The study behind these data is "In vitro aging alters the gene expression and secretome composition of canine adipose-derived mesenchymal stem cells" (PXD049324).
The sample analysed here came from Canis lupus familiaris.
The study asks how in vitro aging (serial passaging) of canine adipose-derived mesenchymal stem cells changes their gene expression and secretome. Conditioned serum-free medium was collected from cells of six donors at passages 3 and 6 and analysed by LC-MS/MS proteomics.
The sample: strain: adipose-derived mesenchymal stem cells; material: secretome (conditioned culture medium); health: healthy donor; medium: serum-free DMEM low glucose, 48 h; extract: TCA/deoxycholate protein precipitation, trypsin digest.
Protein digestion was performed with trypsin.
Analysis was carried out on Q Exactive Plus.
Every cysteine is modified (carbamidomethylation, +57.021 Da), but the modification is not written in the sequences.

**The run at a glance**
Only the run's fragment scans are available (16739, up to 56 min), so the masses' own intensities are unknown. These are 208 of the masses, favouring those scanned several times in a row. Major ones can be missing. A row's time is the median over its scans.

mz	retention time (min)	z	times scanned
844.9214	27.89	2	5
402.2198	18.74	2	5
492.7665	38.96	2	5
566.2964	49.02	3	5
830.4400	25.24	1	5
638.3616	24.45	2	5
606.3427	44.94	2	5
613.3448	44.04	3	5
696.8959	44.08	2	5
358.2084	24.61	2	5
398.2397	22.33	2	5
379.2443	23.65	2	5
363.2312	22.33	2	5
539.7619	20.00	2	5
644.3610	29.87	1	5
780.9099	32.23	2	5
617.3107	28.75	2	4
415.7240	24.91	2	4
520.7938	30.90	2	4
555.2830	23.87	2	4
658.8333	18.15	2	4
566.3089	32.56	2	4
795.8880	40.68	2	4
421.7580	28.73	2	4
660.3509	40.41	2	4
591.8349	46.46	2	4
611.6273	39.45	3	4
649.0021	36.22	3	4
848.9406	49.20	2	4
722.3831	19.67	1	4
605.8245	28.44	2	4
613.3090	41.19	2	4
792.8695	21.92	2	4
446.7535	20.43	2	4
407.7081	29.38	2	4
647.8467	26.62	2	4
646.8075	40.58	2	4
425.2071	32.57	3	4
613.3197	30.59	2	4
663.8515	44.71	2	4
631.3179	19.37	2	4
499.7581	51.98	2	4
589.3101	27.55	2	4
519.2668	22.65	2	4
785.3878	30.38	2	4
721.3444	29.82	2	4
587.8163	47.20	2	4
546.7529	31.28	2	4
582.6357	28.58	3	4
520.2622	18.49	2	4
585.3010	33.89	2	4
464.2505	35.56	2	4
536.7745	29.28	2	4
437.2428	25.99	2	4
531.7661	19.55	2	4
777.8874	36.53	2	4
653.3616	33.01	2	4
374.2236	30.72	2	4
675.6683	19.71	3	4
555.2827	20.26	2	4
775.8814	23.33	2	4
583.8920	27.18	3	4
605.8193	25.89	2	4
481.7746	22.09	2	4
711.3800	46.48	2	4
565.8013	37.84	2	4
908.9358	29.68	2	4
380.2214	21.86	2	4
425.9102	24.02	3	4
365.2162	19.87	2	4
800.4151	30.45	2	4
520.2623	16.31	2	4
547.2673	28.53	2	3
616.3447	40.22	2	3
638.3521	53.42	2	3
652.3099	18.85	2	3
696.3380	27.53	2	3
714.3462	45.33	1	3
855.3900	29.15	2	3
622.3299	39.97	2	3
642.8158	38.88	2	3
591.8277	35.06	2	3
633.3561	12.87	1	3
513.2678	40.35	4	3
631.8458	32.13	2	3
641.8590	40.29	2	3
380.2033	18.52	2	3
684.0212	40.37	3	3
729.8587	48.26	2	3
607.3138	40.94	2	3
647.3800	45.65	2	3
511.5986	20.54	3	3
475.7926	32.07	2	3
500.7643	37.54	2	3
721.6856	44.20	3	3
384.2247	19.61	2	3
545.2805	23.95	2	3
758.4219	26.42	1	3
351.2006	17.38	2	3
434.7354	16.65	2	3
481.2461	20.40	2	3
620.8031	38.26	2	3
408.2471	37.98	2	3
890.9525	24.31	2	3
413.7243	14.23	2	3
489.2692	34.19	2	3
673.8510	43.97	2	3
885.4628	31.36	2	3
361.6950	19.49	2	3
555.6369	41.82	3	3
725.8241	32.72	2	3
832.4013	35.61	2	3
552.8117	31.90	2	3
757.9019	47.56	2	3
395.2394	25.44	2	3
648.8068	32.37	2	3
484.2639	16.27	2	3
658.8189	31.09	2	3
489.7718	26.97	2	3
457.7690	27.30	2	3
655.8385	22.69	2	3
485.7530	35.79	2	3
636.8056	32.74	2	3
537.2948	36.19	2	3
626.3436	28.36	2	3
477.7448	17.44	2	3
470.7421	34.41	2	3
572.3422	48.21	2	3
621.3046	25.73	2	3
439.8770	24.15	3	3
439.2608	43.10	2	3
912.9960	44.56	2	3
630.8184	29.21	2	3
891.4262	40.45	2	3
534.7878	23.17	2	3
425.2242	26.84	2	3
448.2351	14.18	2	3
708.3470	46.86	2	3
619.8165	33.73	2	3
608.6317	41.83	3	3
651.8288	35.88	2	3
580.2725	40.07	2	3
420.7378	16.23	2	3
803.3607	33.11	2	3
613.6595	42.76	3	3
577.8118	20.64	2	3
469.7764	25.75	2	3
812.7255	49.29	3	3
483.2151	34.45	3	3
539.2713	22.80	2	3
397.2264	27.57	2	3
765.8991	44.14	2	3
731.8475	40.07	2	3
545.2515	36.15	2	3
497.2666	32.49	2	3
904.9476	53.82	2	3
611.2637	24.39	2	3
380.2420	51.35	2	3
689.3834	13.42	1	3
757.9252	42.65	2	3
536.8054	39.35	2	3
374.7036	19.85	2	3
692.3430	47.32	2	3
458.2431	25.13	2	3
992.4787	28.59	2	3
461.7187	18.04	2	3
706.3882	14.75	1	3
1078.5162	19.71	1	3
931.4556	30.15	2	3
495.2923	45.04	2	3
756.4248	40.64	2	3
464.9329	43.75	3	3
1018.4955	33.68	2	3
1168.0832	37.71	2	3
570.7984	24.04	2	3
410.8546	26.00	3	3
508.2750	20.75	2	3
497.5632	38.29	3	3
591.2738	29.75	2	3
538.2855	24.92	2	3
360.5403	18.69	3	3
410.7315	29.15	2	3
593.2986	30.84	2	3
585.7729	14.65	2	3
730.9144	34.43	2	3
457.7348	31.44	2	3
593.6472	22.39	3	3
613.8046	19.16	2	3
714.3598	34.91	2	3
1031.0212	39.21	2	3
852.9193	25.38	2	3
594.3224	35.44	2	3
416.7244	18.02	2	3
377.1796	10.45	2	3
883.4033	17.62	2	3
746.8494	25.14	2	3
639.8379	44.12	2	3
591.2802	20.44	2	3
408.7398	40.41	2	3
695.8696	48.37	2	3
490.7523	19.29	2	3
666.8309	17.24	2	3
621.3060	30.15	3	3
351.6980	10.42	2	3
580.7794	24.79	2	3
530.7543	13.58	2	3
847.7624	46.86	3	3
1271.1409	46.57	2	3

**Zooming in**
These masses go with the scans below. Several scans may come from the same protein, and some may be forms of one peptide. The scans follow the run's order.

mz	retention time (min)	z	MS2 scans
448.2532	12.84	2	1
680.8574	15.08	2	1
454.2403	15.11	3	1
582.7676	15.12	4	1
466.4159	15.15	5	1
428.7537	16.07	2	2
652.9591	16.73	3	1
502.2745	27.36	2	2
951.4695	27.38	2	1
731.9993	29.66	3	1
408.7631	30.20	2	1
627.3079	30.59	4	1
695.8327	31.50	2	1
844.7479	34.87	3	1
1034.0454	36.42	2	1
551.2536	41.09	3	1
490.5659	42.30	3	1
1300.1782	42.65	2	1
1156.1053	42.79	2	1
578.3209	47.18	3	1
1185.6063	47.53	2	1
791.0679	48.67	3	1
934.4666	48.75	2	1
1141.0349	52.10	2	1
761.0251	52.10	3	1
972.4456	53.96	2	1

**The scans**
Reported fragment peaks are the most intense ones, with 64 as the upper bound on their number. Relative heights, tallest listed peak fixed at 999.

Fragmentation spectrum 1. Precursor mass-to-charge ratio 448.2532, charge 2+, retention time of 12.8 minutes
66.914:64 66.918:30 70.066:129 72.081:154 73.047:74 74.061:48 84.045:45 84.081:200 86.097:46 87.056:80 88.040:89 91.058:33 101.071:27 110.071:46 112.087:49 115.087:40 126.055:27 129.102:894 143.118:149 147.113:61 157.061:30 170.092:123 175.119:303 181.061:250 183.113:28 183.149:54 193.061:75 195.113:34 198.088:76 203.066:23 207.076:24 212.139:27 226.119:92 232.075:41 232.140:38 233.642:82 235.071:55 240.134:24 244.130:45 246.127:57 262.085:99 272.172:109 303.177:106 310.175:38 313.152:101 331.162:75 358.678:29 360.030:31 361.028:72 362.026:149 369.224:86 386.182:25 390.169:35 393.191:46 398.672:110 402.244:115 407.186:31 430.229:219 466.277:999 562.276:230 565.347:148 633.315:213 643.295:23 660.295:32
Fragment ions: y4 466.28; y1 175.12; b4 430.23; imm(K-17) 84.08; imm(V) 72.08; y5 565.35; imm(P) 70.07; y2 272.17; b3-18 313.15; imm(D) 88.04; y3 369.22; y4^2+ 233.64; b3 331.16; imm(R-17) 112.09; b2 203.07
Match: SDKVPPPR
Match probability: 99%

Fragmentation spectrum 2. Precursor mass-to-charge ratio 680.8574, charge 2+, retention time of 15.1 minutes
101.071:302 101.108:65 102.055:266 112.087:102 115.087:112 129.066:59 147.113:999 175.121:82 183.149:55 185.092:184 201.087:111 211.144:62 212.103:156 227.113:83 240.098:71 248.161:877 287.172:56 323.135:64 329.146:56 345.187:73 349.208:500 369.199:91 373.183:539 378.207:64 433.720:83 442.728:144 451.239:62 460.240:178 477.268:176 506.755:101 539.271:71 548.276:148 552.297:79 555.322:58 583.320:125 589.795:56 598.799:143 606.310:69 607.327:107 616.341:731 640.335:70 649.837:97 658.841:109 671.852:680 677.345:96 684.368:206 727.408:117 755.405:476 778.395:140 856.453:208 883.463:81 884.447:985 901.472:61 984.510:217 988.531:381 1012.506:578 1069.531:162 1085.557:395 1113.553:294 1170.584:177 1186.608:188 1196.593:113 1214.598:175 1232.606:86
Fragment ions: y1 147.11; b8 884.45; y2 248.16; y11^2+ 616.34; p-18^2+ 671.85; b9 1012.51; b3 373.18; y3 349.21; b7 755.41; a10 1085.56; y9 988.53; imm(Q) 101.07; b10 1113.55; a1 102.06; a9 984.51; a8 856.45; b6 684.37; a11 1186.61; y4-17 460.24; y4 477.27; b11 1214.60; b10-18^2+ 548.28; b8^2+ 442.73; b11-18^2+ 598.80; y7 778.40; b5 583.32; a7 727.41; b11-18 1196.59; internal-AE 201.09; y11-18^2+ 607.33; imm(R-17) 112.09; b9^2+ 506.76; y6 677.35; b7-18^2+ 369.20; b8-18^2+ 433.72; a3 345.19; internal-PLTAEQ 640.34; y5 606.31; imm(K) 101.11; b7^2+ 378.21; internal-PL 211.14; a5 555.32; internal-AEQ 329.15; internal-PL-28 183.15
Match: ESRPLTAEQTTK
Match probability: 99%

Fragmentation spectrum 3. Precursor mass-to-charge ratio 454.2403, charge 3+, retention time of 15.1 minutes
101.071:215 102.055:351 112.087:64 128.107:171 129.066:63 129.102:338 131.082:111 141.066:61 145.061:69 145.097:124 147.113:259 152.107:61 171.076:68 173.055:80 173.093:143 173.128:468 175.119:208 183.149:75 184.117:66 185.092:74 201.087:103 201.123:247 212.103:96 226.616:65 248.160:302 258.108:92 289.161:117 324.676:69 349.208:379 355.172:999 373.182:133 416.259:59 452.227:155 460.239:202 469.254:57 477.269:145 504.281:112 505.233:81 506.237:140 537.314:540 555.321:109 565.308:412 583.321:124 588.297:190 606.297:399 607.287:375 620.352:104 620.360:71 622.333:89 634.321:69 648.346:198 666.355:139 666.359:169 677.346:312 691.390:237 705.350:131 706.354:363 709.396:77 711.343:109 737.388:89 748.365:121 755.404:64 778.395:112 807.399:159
The same neutral mass as scan 2, at another charge and at about the same time. The peaks in common include that scan's b5, b7, y1, y2, y3, y4, y6 and y7.
Fragment ions: b3-18 355.17; b5-18 565.31; y3 349.21; a1 102.06; y1-18 129.10; y6 677.35; y2 248.16; y1 147.11; imm(Q) 101.07; y4-17 460.24; y5-18 588.30; b4-18 452.23; y4 477.27; b6-18 666.36; b3 373.18; b5 583.32; y7 778.40; a5 555.32; b7-18 737.39; b4-18^2+ 226.62; imm(R-17) 112.09; b7 755.40
Match: ESRPLTAEQTTK
Match probability: 99%

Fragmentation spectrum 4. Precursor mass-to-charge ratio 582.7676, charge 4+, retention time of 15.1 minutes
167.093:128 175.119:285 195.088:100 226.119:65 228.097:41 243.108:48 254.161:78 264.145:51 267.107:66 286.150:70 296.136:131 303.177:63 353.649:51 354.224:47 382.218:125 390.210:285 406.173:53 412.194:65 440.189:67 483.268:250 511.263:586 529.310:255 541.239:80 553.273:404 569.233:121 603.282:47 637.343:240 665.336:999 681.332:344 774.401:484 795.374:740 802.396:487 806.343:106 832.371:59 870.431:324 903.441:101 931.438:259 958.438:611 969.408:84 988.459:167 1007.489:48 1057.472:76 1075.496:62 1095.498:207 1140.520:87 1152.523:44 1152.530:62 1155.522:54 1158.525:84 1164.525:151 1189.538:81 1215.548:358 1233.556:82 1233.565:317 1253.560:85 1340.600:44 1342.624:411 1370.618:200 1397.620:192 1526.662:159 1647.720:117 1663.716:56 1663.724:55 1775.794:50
Fragment ions: b7 665.34; y6 795.37; y7 958.44; b5 511.26; b8 802.40; a8 774.40; a14 1342.62; y4 553.27; b13-18 1215.55; y5 681.33; b13 1233.57; y3 390.21; y1 175.12; b9 931.44; a5 483.27; a7 637.34; y8 1095.50; b14 1370.62; y12 1397.62; b10 988.46; y13 1526.66; p^2+ 1164.53; internal-TGH 296.14; internal-GH-28 167.09; b4 382.22; internal-YNQY 569.23; b16 1647.72; a9 903.44; internal-GH 195.09; y10 1253.56; b12-18 1158.53; b2 254.16; b11-18 1057.47; y2-17 286.15; internal-HE 267.11; internal-PGA 226.12; y2 303.18; b11 1075.50; y14^2+ 832.37; y14 1663.72; internal-YNQ 406.17; b17 1775.79; internal-NQ 243.11; a4 354.22; y9 1152.52; y11 1340.60
Match: RPGAEPGHEGSTGHYNQYSQR
Match probability: 99%

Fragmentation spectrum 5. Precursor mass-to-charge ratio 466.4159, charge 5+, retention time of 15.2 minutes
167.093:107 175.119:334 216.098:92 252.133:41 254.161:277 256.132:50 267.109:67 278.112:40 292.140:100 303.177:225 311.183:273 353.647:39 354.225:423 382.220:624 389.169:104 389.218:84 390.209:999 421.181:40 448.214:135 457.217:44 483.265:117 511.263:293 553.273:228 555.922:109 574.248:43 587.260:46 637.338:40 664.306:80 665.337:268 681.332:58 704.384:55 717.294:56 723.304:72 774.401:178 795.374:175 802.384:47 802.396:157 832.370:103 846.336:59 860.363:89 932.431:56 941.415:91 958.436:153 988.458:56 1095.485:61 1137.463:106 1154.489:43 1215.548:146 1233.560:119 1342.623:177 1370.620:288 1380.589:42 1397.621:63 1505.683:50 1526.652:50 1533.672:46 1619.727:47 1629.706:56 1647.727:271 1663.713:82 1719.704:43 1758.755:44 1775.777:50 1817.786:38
Same neutral mass as scan 4, at another charge and at about the same time. Shared peaks include scan 4's y5, y6, y7, y8, y12, y13, y14 and y14^2+.
Fragment ions: y3 390.21; b4 382.22; a4 354.23; y1 175.12; b5 511.26; b14 1370.62; b2 254.16; b3 311.18; b16 1647.73; b7 665.34; y4 553.27; y2 303.18; a8 774.40; a14 1342.62; y6 795.37; b8 802.40; y7 958.44; b13-18 1215.55; b13 1233.56; a5 483.27; y14^2+ 832.37; internal-PGH 292.14; internal-SQ 216.10; y7-17 941.42; y14 1663.71; y5-17 664.31; internal-HE 267.11; y12 1397.62; y8 1095.49; y5 681.33; b16-18 1629.71; b10 988.46; b17 1775.78; b5^2+ 256.13; y13 1526.65; a15 1505.68; a16 1619.73; b15 1533.67; b17-17 1758.76; b9-18^2+ 457.22; y15^3+ 574.25; y12-17 1380.59; internal-YN 278.11; internal-EPGH 421.18; a7 637.34; y16 1817.79
Match: RPGAEPGHEGSTGHYNQYSQR
Match probability: 99%

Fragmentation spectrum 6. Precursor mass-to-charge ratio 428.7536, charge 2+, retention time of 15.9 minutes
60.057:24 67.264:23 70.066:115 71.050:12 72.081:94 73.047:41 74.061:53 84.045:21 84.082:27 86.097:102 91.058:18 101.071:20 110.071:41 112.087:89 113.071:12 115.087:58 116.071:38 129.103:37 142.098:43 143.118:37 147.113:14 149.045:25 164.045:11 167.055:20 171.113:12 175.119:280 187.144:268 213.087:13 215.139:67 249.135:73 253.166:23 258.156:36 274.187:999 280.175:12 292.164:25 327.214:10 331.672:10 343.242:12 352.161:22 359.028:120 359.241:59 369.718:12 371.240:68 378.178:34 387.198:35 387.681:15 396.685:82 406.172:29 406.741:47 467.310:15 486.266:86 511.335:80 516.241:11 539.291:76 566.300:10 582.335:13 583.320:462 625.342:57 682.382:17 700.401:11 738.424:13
Fragment ions: y2 274.19; b5 583.32; y1 175.12; a2 187.14; imm(P) 70.07; imm(L/I) 86.10; imm(V) 72.08; imm(R-17) 112.09; y4 486.27; b3 371.24; b2 215.14; y5-17 625.34; a1 74.06; b5^2+ 292.16; b6 682.38; y6-17 738.42; internal-PD 213.09; y6-17^2+ 369.72; a3 343.24
Match: TIRPDVR
Match probability: 80%

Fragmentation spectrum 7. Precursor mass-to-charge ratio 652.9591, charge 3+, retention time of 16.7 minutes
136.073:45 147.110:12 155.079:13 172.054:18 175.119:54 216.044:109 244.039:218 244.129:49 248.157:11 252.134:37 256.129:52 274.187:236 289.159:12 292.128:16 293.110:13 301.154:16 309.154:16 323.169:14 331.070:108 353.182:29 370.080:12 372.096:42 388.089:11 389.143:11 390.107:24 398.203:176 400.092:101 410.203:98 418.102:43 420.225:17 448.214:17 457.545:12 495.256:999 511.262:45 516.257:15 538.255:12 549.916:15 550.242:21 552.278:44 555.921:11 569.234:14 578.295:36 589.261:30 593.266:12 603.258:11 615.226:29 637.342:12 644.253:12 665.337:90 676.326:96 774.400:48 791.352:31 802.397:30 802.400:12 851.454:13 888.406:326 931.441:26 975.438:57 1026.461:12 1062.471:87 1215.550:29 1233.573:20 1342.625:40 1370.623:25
Compared with scan 4, the neutral mass is about 371.19 Da lighter. Shared peaks include that scan's b5, b7, b8, b9, b13 and b14.
Fragment ions: b17^2+ 888.41; b7 665.34; a8 774.40; imm(Y) 136.07; b5 511.26; a14 1342.63; b8 802.40; b13-18 1215.55; b9 931.44; b14 1370.62; b13 1233.57; y2-18 292.13; y10-18^2+ 569.23; y2-17 293.11; a7 637.34; b11^2+ 538.26
Match: RPGAEPGHEGSTGHYNQY
Match probability: 85%

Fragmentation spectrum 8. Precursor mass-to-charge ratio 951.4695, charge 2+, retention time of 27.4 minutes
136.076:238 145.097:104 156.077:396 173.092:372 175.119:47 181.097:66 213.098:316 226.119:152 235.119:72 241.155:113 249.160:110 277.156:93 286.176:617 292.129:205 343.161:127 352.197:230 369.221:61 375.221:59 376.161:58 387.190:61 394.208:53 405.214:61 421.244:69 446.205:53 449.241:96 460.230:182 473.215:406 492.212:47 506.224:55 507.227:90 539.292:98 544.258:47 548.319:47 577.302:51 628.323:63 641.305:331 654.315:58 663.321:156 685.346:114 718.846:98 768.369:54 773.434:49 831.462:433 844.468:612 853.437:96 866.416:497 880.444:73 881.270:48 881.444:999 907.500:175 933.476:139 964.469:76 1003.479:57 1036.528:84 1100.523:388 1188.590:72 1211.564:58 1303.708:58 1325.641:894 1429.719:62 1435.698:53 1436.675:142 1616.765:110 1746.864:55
Fragment ions: b8-18 881.44; y12 1325.64; b3 286.18; y8 866.42; y4 473.22; y1 156.08; y10 1100.52; b2 173.09; y6 641.31; y2 213.10; imm(Y) 136.08; internal-YQ 292.13; internal-PQPH 460.23; y12^2+ 663.32; internal-QP 226.12; y13-17 1436.68; internal-PQPHPQ 685.35; y14 1616.77; internal-IY-28 249.16; a2 145.10; y13-17^2+ 718.85; b4 449.24; internal-IY 277.16; b9 1036.53; internal-PH 235.12; a4 421.24; internal-PHPQPA 628.32; b13 1429.72; internal-IYQ 405.21; y11-17 1211.56; y3 376.16; y9 1003.48; b16 1746.86; internal-PQPA 394.21; b5 577.30; y5 544.26
Match: TAIYQPQPHPQPAPYGH
Match probability: 99%

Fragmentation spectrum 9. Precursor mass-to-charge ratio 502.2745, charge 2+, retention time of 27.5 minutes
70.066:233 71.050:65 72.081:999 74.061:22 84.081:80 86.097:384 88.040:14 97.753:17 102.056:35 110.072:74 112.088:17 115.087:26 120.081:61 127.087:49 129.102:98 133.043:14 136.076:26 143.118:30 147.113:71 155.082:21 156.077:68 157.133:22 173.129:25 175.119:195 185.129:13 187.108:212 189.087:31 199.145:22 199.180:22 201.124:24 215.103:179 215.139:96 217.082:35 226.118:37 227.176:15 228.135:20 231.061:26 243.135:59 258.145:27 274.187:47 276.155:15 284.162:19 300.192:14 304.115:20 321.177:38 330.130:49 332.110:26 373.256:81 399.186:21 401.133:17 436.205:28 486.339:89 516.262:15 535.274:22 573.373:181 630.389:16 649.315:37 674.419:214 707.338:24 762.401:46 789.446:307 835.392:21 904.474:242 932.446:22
Fragment ions: imm(V) 72.08; imm(L/I) 86.10; y7 789.45; y8 904.47; y6 674.42; a2 187.11; y1 175.12; y5 573.37; b2 215.10; y4 486.34; y3 373.26; b3 330.13; y2 274.19; internal-DT 217.08; internal-TS 189.09; internal-DDT 332.11; internal-DD 231.06; internal-SI-28 173.13; internal-SI 201.12; imm(T) 74.06; internal-VV 199.15; internal-DTS 304.12; imm(R-17) 112.09; imm(D) 88.04; internal-SIV 300.19
Match: VDDTSIVVR
Match probability: 99%

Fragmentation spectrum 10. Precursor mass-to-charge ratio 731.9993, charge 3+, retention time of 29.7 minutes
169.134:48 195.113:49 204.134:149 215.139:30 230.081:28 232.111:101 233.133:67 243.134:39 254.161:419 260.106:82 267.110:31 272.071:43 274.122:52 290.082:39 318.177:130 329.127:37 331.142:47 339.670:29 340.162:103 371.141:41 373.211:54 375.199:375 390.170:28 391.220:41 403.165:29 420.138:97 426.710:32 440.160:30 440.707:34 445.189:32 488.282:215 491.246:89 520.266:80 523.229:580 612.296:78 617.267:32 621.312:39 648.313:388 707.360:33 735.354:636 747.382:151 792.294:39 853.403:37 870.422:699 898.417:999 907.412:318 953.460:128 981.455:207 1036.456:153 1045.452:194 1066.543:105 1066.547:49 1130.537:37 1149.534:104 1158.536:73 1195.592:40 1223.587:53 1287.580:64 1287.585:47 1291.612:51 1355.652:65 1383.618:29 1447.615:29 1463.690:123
Fragment ions: b8 898.42; a8 870.42; b7 735.35; b9^2+ 523.23; b2 254.16; y6 648.31; y4 375.20; y8 907.41; y5 488.28; b9-64 981.46; b9 1045.45; y9 1036.46; y7 747.38; y2 204.13; y3 318.18; y10 1149.53; internal-CV-28 232.11; internal-CVC 420.14; internal-CV 260.11; b4 520.27; b10 1158.54; b11 1287.58; b3-18 373.21; b11-64 1223.59; internal-CL 274.12; internal-CLG 331.14; internal-EC-18 272.07; b3 391.22; internal-LE 243.13; internal-EC 290.08; b5 621.31; a10 1130.54; b8-18^2+ 440.71; a7 707.36; internal-CLGN 445.19; internal-HE 267.11; internal-LE-28 215.14; b6^2+ 339.67; b12-64 1383.62; internal-LEC 403.17; b12 1447.62; internal-M(+15.99)LE 390.17
Match: RPHETGGYM(+15.99)LECVCLGNGK
Match probability: 99%

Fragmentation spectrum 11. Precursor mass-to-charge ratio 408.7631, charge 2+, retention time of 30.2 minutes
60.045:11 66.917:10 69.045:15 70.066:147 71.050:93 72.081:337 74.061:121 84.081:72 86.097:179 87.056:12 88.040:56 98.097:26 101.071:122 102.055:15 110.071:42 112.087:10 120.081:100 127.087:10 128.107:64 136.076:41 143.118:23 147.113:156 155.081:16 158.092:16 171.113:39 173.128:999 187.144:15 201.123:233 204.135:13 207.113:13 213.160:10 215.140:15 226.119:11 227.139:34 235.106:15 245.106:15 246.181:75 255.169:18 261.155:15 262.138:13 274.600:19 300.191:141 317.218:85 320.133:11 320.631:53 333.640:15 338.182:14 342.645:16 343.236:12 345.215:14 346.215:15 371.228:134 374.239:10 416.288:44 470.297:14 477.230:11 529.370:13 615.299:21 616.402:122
Fragment ions: a2 173.13; imm(V) 72.08; b2 201.12; imm(L/I) 86.10; y1 147.11; y3-17 300.19; internal-SLVA 371.23; y6 616.40; a1 74.06; y3 317.22; y2 246.18; imm(K-17) 84.08; y4 416.29; internal-VA 171.11; internal-VA-28 143.12; y5 529.37; imm(S) 60.05; internal-LV 213.16
Match: TVSLVAVK
Match probability: 99%

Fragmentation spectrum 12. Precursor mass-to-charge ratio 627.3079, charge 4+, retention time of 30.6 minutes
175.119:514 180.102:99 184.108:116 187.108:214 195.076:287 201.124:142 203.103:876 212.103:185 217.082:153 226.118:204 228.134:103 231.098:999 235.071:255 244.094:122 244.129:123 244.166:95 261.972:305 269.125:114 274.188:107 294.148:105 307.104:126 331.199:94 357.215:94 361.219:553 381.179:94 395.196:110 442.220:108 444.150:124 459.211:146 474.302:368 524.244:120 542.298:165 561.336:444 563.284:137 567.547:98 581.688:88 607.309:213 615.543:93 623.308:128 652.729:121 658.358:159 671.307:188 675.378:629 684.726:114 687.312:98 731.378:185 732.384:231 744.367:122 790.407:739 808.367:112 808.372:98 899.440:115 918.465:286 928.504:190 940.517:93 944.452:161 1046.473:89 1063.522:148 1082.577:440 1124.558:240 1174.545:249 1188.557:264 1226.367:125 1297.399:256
Fragment ions: b2 231.10; a2 203.10; y7 790.41; y6 675.38; y3 361.22; y1 175.12; y5 561.34; y4 474.30; y8 918.47; b10 1174.55; internal-SV 187.11; y6-17 658.36; internal-TD 217.08; b4 459.21; internal-VT 201.12; internal-DK 244.13; internal-QD 244.09; b8 899.44; y2 274.19; internal-QV 228.13; internal-PSQM(+15.99)QV 687.31; internal-IDK 357.22; b9 1046.47
Match: TEIDKPSQM(+15.99)QVTDVQDNSISVR
Match probability: 99%

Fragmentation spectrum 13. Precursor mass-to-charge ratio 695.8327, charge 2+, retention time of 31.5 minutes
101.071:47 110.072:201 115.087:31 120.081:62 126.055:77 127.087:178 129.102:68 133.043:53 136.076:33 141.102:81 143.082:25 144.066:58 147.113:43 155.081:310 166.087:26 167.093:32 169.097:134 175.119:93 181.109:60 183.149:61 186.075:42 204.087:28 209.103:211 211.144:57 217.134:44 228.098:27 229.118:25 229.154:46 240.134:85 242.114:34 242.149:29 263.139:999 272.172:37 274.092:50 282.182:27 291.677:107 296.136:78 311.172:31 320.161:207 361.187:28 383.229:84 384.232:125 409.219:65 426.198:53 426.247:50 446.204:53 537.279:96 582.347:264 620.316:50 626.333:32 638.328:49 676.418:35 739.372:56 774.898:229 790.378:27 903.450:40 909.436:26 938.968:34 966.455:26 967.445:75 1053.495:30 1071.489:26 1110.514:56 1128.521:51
Fragment ions: y2 263.14; internal-GP 155.08; b2 209.10; y3 320.16; imm(H) 110.07; internal-GP-28 127.09; b5 537.28; b3 296.14; b10-17 967.45; b4 409.22; imm(F) 120.08; a2 181.11; b12-18 1110.51; b7 739.37; y5-18 446.20; b12 1128.52; b6-18 620.32; b6 638.33; imm(Q) 101.07; internal-SGP 242.11; b11-18 1053.50; internal-LQ 242.15; b7-18^2+ 361.19; b9-18 909.44; y1 166.09; b10-18 966.46
Match: HASLQTTSTGSGPF
Match probability: 99%

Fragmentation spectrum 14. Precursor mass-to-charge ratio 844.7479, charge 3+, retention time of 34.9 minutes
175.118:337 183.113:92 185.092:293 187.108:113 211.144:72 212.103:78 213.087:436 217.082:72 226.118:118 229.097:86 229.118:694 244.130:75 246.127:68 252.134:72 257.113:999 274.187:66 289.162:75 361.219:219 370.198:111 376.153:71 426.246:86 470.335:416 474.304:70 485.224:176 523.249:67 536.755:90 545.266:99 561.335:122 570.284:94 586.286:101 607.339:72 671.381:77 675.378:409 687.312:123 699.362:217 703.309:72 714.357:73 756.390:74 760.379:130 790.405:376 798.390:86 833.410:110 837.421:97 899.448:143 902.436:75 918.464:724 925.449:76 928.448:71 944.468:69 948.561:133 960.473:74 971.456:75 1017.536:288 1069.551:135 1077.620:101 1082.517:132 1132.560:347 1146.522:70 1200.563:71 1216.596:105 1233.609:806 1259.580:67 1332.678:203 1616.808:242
Compared with scan 12, the neutral mass is about 26.02 Da heavier. The peaks in common include that scan's y1, y2, y3, y4, y5, y6, y7 and y8. Moved by the same mass: that scan's b2 to 257.11, b4 to 485.22, b10 to 1200.56.
Fragment ions: b2 257.11; y11 1233.61; y8 918.46; a2 229.12; y6 675.38; y7 790.41; y10 1132.56; y1 175.12; internal-PS 185.09; y9 1017.54; y3 361.22; y12 1332.68; b4 485.22; internal-PSQM(+15.99)QV 687.31; y5 561.34; internal-SV 187.11; b3 370.20; b9^2+ 536.76; internal-DK 244.13; internal-TD 217.08; b10 1200.56; y4 474.30; y2 274.19
Match: (+26.02)-TEIDKPSQM(+15.99)QVTDVQDNSISVR
Match probability: 80%

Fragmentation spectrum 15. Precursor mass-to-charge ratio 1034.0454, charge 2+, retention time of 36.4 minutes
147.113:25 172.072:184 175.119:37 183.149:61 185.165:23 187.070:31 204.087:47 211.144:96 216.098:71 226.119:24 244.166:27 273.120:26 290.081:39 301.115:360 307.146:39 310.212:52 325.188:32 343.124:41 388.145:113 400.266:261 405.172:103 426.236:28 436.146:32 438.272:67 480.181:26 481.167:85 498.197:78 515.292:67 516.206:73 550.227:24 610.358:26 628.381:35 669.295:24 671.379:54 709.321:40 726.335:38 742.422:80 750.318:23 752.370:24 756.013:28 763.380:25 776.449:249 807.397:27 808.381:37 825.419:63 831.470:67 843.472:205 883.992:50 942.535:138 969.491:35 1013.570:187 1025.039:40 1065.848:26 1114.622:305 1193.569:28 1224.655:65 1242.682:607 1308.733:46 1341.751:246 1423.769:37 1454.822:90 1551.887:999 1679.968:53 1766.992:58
Fragment ions: y14 1551.89; y11 1242.68; b3 301.12; y10 1114.62; y3 400.27; y14^2+ 776.45; y12 1341.75; y7 843.47; y9 1013.57; b2 172.07; y8 942.54; b4 388.15; internal-PL 211.14; y13 1454.82; y6 742.42; b5-18 498.20; b5 516.21; internal-SQ 216.10; y4 515.29; internal-QPLV 438.27; y15-18^2+ 831.47; y11-18 1224.66; b8 825.42; internal-PL-28 183.15; y16 1766.99; y12^2+ 671.38; y15 1679.97; internal-PLV 310.21; y16^2+ 883.99; p-18^2+ 1025.04; b7-17 709.32; b7 726.34; b8-17 808.38; y5 628.38; internal-GE 187.07; internal-SQPL 426.24; y2 244.17; b8-18 807.40; y5-18 610.36; a3 273.12; y1 147.11; internal-QP 226.12
Match: NGESQPLVQTAVTNIDRPK
Match probability: 99%

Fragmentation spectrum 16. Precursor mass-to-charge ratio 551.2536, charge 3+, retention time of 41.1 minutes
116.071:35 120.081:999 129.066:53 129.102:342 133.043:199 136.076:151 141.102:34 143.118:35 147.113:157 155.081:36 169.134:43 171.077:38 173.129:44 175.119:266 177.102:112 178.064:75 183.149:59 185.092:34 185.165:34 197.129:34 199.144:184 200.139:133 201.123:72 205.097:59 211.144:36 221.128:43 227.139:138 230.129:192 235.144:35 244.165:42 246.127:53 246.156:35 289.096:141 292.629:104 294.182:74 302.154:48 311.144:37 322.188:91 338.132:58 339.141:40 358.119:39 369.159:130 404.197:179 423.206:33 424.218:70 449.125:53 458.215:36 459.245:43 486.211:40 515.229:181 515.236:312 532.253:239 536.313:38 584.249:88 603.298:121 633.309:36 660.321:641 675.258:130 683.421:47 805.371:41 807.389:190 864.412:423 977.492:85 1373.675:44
Fragment ions: imm(F) 120.08; y6 660.32; y8 864.41; y1 175.12; imm(C(cam)) 133.04; y3^2+ 230.13; y7 807.39; a2 199.14; b4 515.23; y7^2+ 404.20; internal-CQ 289.10; b2 227.14; b3-18 369.16; b5 675.26; y5 603.30; internal-GF-28 177.10; y2 322.19; y9 977.49; internal-GF 205.10; internal-CQC 449.13; y5^2+ 302.15; y3 459.25; internal-GSGH 339.14
Match: (+26.02)-LSCQCLGFGSGHFR
Match probability: 90%

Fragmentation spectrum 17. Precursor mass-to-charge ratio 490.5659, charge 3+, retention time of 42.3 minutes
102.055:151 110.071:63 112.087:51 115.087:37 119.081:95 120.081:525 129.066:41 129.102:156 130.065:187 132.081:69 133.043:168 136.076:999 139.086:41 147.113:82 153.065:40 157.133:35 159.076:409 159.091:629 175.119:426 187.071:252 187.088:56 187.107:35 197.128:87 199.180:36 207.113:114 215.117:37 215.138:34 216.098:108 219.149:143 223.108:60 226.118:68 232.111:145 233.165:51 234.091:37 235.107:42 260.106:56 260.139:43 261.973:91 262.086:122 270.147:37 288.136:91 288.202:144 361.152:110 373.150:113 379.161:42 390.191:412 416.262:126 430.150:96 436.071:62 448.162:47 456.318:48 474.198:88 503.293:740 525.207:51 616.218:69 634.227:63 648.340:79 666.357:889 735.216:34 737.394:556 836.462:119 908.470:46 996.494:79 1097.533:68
Fragment ions: imm(Y) 136.08; y5 666.36; y4 503.29; imm(W) 159.09; y6 737.39; y1 175.12; a2 159.08; b2 187.07; imm(C(cam)) 133.04; imm(E) 102.06; internal-CV-28 232.11; y2 288.20; y3 416.26; internal-TC 262.09; y7 836.46; internal-AY-28 207.11; b3 373.15; internal-TCV 361.15; internal-SQ 216.10; internal-WT 288.14; b4 474.20; y8 996.49; y5-18 648.34; b5-18 616.22; y9 1097.53; b5 634.23; internal-CV 260.11; imm(R-17) 112.09; internal-WTC 448.16; internal-WT-28 260.14; internal-AY 235.11; internal-YSQ 379.16; internal-TC-28 234.09
Match: GEWTCVAYSQLR
Match probability: 99%

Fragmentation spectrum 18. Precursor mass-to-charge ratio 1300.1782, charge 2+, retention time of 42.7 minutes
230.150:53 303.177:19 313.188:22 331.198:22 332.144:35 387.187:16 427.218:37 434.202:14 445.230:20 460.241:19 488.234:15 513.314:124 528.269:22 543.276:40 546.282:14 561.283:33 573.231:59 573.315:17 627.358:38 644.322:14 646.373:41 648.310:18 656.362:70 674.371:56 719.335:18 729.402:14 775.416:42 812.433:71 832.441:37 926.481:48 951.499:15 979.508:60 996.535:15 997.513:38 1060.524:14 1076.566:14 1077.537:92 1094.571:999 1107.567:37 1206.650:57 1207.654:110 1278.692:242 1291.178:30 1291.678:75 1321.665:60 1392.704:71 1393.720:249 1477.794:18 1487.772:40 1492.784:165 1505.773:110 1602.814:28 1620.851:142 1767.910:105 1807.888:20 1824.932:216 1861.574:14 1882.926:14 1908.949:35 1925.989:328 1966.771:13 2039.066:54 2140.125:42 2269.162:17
Fragment ions: y10 1094.57; y18 1925.99; y13 1393.72; y12 1278.69; y17 1824.93; y14 1492.78; y15 1620.85; y4 513.31; b14 1505.77; y11 1207.65; y16 1767.91; y10-17 1077.54; p-17^2+ 1291.68; b13 1392.70; y7 812.43; b6-18 656.36; b9 979.51; b12 1321.67; b6 674.37; y19 2039.07; b2 230.15; y8 926.48; b7 775.42; y20 2140.13; a6 646.37; b5-18 543.28; b14-18 1487.77; y9 997.51; y5 627.36; b10 1107.57; b8 832.44; internal-TET 332.14; y18-17 1908.95; b5 561.28; p-18^2+ 1291.18; b3-18 313.19; b3 331.20; internal-TETI 445.23; b4 460.24; y2 303.18; a14 1477.79; y21 2269.16; internal-TGFQ 434.20
Match: TKTETITGFQVDAIPANGQNPIQR
Match probability: 99%

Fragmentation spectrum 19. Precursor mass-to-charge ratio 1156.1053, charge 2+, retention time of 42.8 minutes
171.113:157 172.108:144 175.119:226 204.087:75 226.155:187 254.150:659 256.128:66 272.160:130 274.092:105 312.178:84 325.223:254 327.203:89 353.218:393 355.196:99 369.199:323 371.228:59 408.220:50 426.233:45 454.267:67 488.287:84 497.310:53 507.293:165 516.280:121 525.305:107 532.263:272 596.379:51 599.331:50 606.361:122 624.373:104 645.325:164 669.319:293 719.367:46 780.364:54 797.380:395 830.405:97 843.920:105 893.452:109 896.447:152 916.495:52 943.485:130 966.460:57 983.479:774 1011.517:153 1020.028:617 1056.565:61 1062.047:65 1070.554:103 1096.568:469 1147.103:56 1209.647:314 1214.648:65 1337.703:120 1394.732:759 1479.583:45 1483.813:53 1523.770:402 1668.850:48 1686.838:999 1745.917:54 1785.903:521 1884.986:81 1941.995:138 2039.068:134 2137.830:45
Fragment ions: y14 1686.84; y8 983.48; y12 1394.73; b3-18 254.15; y18^2+ 1020.03; y15 1785.90; y9 1096.57; y13 1523.77; y6 797.38; internal-PGVV 353.22; y3 369.20; y10 1209.65; y5 669.32; y4 532.26; y1 175.12; b6-18 507.29; internal-PGVVYE 645.33; b2 171.11; y18-17^2+ 1011.52; y7 896.45; b18 1942.00; y18 2039.07; b3 272.16; b7-18 606.36; internal-PGVVY 516.28; y11 1337.70; y15^2+ 893.45; b6 525.31; y14^2+ 843.92; b7 624.37; y19^2+ 1070.55; internal-TPGV 355.20; y2 312.18; y16 1884.99; internal-TPG 256.13; b12 1214.65; y19-17^2+ 1062.05; y8-17 966.46; p-17^2+ 1147.10; y6-17 780.36; a6 497.31; a7 596.38; b5-18 408.22; b5 426.23
Match: GLTPGVVYEGQLISVQHYGHR as its M+1 isotope
Match probability: 99%

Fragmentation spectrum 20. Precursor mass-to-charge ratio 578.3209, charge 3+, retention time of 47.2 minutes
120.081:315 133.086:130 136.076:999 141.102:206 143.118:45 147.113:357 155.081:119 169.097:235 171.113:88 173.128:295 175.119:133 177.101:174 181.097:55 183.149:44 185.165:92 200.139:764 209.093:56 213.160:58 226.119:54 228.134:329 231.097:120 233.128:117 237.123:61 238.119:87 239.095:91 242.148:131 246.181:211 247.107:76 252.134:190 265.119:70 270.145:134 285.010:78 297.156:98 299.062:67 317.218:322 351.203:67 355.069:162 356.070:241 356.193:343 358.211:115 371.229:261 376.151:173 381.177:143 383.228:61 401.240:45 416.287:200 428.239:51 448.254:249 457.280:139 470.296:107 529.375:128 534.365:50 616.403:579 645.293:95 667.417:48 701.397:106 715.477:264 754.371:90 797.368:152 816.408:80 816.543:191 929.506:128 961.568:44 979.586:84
Against scan 11, this peptide measures about 916.43 Da heavier. The peaks in common include that scan's y1, y2, y3, y4, y5 and y6.
Fragment ions: imm(Y) 136.08; a2 200.14; y6 616.40; y1 147.11; b3 356.19; b2 228.13; y3 317.22; y7 715.48; internal-SLVA 371.23; internal-PA 169.10; y2 246.18; internal-PA-28 141.10; y4 416.29; internal-PAT-18 252.13; internal-PAT 270.15; internal-LQ 242.15; y5 529.38; internal-TE 231.10; internal-QPA 297.16; internal-LV-28 185.17; b7 754.37; internal-VA 171.11; y9 979.59; internal-YT-18 247.11; internal-YT 265.12; internal-YT-28 237.12; internal-LV 213.16; internal-QP 226.12; internal-TVSL 401.24; internal-VA-28 143.12; y9-18 961.57
Match: NLQPATEYTVSLVAVK
Match probability: 99%

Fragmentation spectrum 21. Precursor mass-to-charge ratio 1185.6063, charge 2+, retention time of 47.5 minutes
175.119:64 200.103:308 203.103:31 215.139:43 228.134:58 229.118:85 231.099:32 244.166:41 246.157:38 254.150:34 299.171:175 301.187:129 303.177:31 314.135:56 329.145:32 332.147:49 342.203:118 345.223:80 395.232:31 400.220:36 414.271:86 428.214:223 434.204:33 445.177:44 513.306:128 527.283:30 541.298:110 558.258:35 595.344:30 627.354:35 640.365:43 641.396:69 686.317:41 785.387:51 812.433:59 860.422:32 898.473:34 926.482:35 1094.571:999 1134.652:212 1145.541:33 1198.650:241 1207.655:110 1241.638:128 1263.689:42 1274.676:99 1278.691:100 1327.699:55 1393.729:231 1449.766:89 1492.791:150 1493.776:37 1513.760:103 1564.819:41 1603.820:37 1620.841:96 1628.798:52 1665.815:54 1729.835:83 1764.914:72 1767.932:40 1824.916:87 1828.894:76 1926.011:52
Against scan 18, this peptide measures about 229.14 Da lighter. Shared peaks include scan 18's y11, y12, y13, y14, y15, y16, y17 and y18. Moved by the same mass: that scan's b4 to 231.10 (b2 here), b5 to 332.15 (b3 here).
Fragment ions: y10 1094.57; y13 1393.73; y14 1492.79; y4 513.31; y11 1207.66; y12 1278.69; y15 1620.84; y17 1824.92; y1 175.12; y7 812.43; internal-QV 228.13; b3-18 314.14; y18 1926.01; b3 332.15; internal-TI 215.14; y16 1767.93; y15-17 1603.82; y5 627.35; y8 926.48; internal-TGFQ 434.20; b11-18 1145.54; b2 231.10; b8-18 860.42; a2 203.10; y2 303.18
Match: TETITGFQVDAIPANGQNPIQR
Match probability: 99%

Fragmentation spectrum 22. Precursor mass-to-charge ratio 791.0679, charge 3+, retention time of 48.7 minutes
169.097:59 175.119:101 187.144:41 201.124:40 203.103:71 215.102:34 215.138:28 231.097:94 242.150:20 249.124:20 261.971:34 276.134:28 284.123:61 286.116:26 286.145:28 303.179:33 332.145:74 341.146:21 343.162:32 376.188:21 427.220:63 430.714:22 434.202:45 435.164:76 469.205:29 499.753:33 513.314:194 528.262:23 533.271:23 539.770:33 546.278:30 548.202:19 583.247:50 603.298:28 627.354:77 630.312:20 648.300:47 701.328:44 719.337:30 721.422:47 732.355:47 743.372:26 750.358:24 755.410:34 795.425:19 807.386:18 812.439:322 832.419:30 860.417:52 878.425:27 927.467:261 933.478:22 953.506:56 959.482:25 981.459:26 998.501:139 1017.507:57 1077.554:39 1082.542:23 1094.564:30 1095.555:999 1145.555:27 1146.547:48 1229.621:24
Compared with scan 21, this peptide measures about 0.98 Da heavier. Shared peaks include that scan's b2, b3, y1, y2, y4, y5 and y7. Shifted by that mass: that scan's y8 to 927.47, y10 to 1095.56.
Fragment ions: y10 1095.56; y7 812.44; y8 927.47; y4 513.31; y9 998.50; y1 175.12; b2 231.10; y5 627.35; b3 332.15; a2 203.10; b4-18 427.22; internal-PAN(+0.98) 284.12; internal-PA 169.10; b8-18 860.42; internal-PAN(+0.98)GQN 583.25; b11-17 1146.55; b7-18 732.36; internal-TGFQ 434.20; internal-TI-28 187.14; internal-VD 215.10; y6 755.41; y2 303.18; y10-17^2+ 539.77; y9^2+ 499.75; internal-QVD 343.16; b5 546.28; internal-PAN(+0.98)GQ 469.21; internal-FQ 276.13; b6 603.30; internal-TI 215.14; b11-18 1145.56; b8 878.43; b9-18 959.48; b7 750.36; b5-18 528.26; internal-PAN(+0.98)G 341.15; internal-IQ 242.15
Match: TETITGFQVDAIPAN(+0.98)GQNPIQR
Match probability: 99%

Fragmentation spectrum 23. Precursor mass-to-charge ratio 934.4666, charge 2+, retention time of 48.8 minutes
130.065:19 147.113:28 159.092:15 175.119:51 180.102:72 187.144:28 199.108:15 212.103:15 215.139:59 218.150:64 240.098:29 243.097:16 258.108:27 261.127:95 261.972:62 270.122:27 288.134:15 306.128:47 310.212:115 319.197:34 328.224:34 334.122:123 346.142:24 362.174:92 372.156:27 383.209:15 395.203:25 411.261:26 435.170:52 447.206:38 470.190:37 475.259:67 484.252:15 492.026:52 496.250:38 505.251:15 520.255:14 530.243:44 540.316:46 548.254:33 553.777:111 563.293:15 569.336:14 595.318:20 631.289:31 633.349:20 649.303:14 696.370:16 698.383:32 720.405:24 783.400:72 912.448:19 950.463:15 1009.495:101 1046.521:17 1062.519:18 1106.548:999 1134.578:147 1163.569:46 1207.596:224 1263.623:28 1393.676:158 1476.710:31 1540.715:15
Fragment ions: y10 1106.55; y11 1207.60; y12 1393.68; internal-M(+15.99)W 334.12; b3-18 310.21; y10^2+ 553.78; y9 1009.50; internal-IM(+15.99) 261.13; internal-TIM(+15.99) 362.17; y7 783.40; b4 475.26; b2 215.14; internal-M(+15.99)WT 435.17; y1 175.12; internal-M(+15.99)W-28 306.13; internal-IM(+15.99)W 447.21; y4 496.25; b3 328.22; internal-TIM(+15.99)W 548.25; b6-64 698.38; y13-64 1476.71; a2 187.14; internal-WT-18 270.12; b4-64 411.26; y3 395.20; y5 595.32; y8 912.45; y6 696.37; y9^2+ 505.25; imm(W) 159.09; internal-TP 199.11; internal-WT 288.13; y13 1540.72
Match: ITIM(+15.99)WTPPESTVTGYR
Match probability: 99%

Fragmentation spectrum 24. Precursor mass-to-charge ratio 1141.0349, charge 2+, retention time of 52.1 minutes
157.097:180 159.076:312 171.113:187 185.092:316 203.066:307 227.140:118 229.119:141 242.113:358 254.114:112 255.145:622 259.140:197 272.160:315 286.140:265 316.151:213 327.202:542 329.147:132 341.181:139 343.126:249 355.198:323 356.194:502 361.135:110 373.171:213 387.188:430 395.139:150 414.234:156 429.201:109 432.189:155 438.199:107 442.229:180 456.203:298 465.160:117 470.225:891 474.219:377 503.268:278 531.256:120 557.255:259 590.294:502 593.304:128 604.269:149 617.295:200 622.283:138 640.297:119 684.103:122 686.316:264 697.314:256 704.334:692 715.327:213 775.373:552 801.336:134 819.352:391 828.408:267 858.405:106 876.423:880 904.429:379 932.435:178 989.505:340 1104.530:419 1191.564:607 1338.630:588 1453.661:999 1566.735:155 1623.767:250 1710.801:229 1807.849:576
Fragment ions: y13 1453.66; internal-PSGID 470.23; y8 876.42; y6 704.33; y2 255.15; y11 1191.56; y12 1338.63; y17 1807.85; y7 775.37; y3 356.19; y5 590.29; b4 387.19; y10 1104.53; y17^2+ 904.43; b5 474.22; internal-PSG 242.11; y9 989.51; internal-PSGI 355.20; internal-SP 185.09; b3 272.16; b2 159.08; internal-DS 203.07; b9 828.41; internal-GLD 286.14; b8-18 697.31; y15 1623.77; y16 1710.80; b8 715.33; internal-LDS 316.15; internal-GLDS 373.17; internal-PSGIDF 617.30; internal-GL 171.11; internal-SP-28 157.10; y14 1566.74; internal-LD 229.12; internal-SPSG 329.15; b7-18 640.30; internal-DFSD 465.16; y8-18 858.41
Match: TGLDSPSGIDFSDITANSFTVH
Match probability: 99%

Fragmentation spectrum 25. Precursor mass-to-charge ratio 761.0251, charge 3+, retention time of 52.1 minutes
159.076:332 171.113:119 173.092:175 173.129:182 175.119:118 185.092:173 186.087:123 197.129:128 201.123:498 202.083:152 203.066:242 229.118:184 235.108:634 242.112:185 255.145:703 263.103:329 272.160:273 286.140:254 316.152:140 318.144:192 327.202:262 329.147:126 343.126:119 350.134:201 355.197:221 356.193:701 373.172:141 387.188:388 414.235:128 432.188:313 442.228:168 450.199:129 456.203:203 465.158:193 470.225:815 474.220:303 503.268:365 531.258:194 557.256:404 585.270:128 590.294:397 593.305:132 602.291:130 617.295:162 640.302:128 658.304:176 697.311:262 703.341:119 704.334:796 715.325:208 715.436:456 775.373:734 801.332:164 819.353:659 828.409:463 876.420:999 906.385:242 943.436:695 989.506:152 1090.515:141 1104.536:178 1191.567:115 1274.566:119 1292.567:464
The same neutral mass as scan 24, at another charge and at about the same time. Shared peaks include that scan's y3, y5, y6, y7, y8, y9, y10 and y11.
Fragment ions: y8 876.42; internal-PSGID 470.23; y6 704.33; y7 775.37; y2 255.15; y3 356.19; b10 943.44; internal-FS 235.11; internal-TV 201.12; b13 1292.57; b9 828.41; y5 590.29; b4 387.19; b2 159.08; internal-DF 263.10; b5 474.22; b3 272.16; b8-18 697.31; internal-GLD 286.14; internal-DS 203.07; internal-PSGI 355.20; b8 715.33; internal-DFS 350.13; internal-DFSD 465.16; internal-PSG 242.11; internal-LD 229.12; internal-TV-28 173.13; y10 1104.54; b7 658.30; internal-TA 173.09; internal-SP 185.09; internal-PSGIDF 617.30; internal-NS 202.08; y9 989.51; internal-GLDS 373.17; b11 1090.52; internal-LDS 316.15; internal-NSFT 450.20; internal-SPSG 329.15; internal-AN 186.09; internal-GL 171.11; y11 1191.57
Match: TGLDSPSGIDFSDITANSFTVH
Match probability: 99%

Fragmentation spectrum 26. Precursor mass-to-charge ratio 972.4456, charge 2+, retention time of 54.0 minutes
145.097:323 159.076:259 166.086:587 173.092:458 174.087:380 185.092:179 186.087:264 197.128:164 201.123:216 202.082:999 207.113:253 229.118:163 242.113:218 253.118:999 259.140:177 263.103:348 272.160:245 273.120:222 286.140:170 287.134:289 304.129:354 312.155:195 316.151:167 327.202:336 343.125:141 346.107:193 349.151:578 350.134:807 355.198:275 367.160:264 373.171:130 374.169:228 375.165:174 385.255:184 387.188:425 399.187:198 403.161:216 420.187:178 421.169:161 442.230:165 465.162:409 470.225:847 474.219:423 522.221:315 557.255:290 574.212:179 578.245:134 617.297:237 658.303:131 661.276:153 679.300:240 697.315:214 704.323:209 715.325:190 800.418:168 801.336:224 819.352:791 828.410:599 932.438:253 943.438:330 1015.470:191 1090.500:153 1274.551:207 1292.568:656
Against scan 25, this peptide measures about 337.18 Da lighter. Shared peaks include that scan's b4, b5, b7, b8, b9, b10, b11 and b13. Moved by the same mass: that scan's y5 to 253.12 (y2 here), y6 to 367.16 (y3 here).
Fragment ions: y2 253.12; internal-PSGID 470.23; y3-17 350.13; b13 1292.57; b9 828.41; y1 166.09; y3-18 349.15; b4 387.19; b5 474.22; internal-DFSD 465.16; b10 943.44; y5-17 522.22; internal-TAN 287.13; internal-PSGI 355.20; y3 367.16; b2 159.08; b3 272.16; internal-TANS 374.17; internal-ANS 273.12; internal-PSG 242.11; b8-18 697.32; b13-18 1274.55; b8 715.33; y4-18 420.19; internal-GLD 286.14; a9 800.42; internal-LDS 316.15; y4-17 421.17; b11 1090.50; b7 658.30; internal-GLDS 373.17
Match: TGLDSPSGIDFSDITANSF
Match probability: 99%

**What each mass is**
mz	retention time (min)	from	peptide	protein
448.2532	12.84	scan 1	SDKVPPPR	FN1
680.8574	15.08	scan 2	ESRPLTAEQTTK	FN1
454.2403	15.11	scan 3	ESRPLTAEQTTK	FN1
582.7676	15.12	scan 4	RPGAEPGHEGSTGHYNQYSQR	FN1
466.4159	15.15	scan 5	RPGAEPGHEGSTGHYNQYSQR	FN1
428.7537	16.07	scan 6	TIRPDVR (uncertain)	FN1, if the peptide is right
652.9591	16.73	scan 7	RPGAEPGHEGSTGHYNQY	FN1
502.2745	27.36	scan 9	VDDTSIVVR	FN1
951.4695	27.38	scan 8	TAIYQPQPHPQPAPYGH	FN1
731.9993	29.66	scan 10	RPHETGGYM(+15.99)LECVCLGNGK	FN1
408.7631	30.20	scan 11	TVSLVAVK	FN1
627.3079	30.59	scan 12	TEIDKPSQM(+15.99)QVTDVQDNSISVR	a variant or close relative of FN1
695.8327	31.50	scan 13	HASLQTTSTGSGPF	FN1
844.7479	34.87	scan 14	(+26.02)-TEIDKPSQM(+15.99)QVTDVQDNSISVR (uncertain)	a variant or close relative of FN1, if the peptide is right
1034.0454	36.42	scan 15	NGESQPLVQTAVTNIDRPK	a variant or close relative of FN1
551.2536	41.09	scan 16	(+26.02)-LSCQCLGFGSGHFR	FN1
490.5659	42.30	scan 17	GEWTCVAYSQLR	FN1
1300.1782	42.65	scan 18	TKTETITGFQVDAIPANGQNPIQR	FN1
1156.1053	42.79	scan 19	GLTPGVVYEGQLISVQHYGHR as its M+1 isotope	FN1
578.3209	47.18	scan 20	NLQPATEYTVSLVAVK	FN1
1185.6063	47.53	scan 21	TETITGFQVDAIPANGQNPIQR	FN1
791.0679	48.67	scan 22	TETITGFQVDAIPAN(+0.98)GQNPIQR	FN1
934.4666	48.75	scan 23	ITIM(+15.99)WTPPESTVTGYR	FN1
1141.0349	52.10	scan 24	TGLDSPSGIDFSDITANSFTVH	FN1
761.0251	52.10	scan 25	TGLDSPSGIDFSDITANSFTVH	FN1
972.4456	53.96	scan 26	TGLDSPSGIDFSDITANSF	FN1

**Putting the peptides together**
- Scans 1, 2, 3, 4, 5, 7, 8, 9, 10, 11, 12, 13, 15, 16, 17, 18, 19, 20, 21, 22, 23, 24, 25 and 26: 20 peptides of Fibronectin (FN1, Q28275) or of its close relatives. Scans 6 and 14 may belong here too.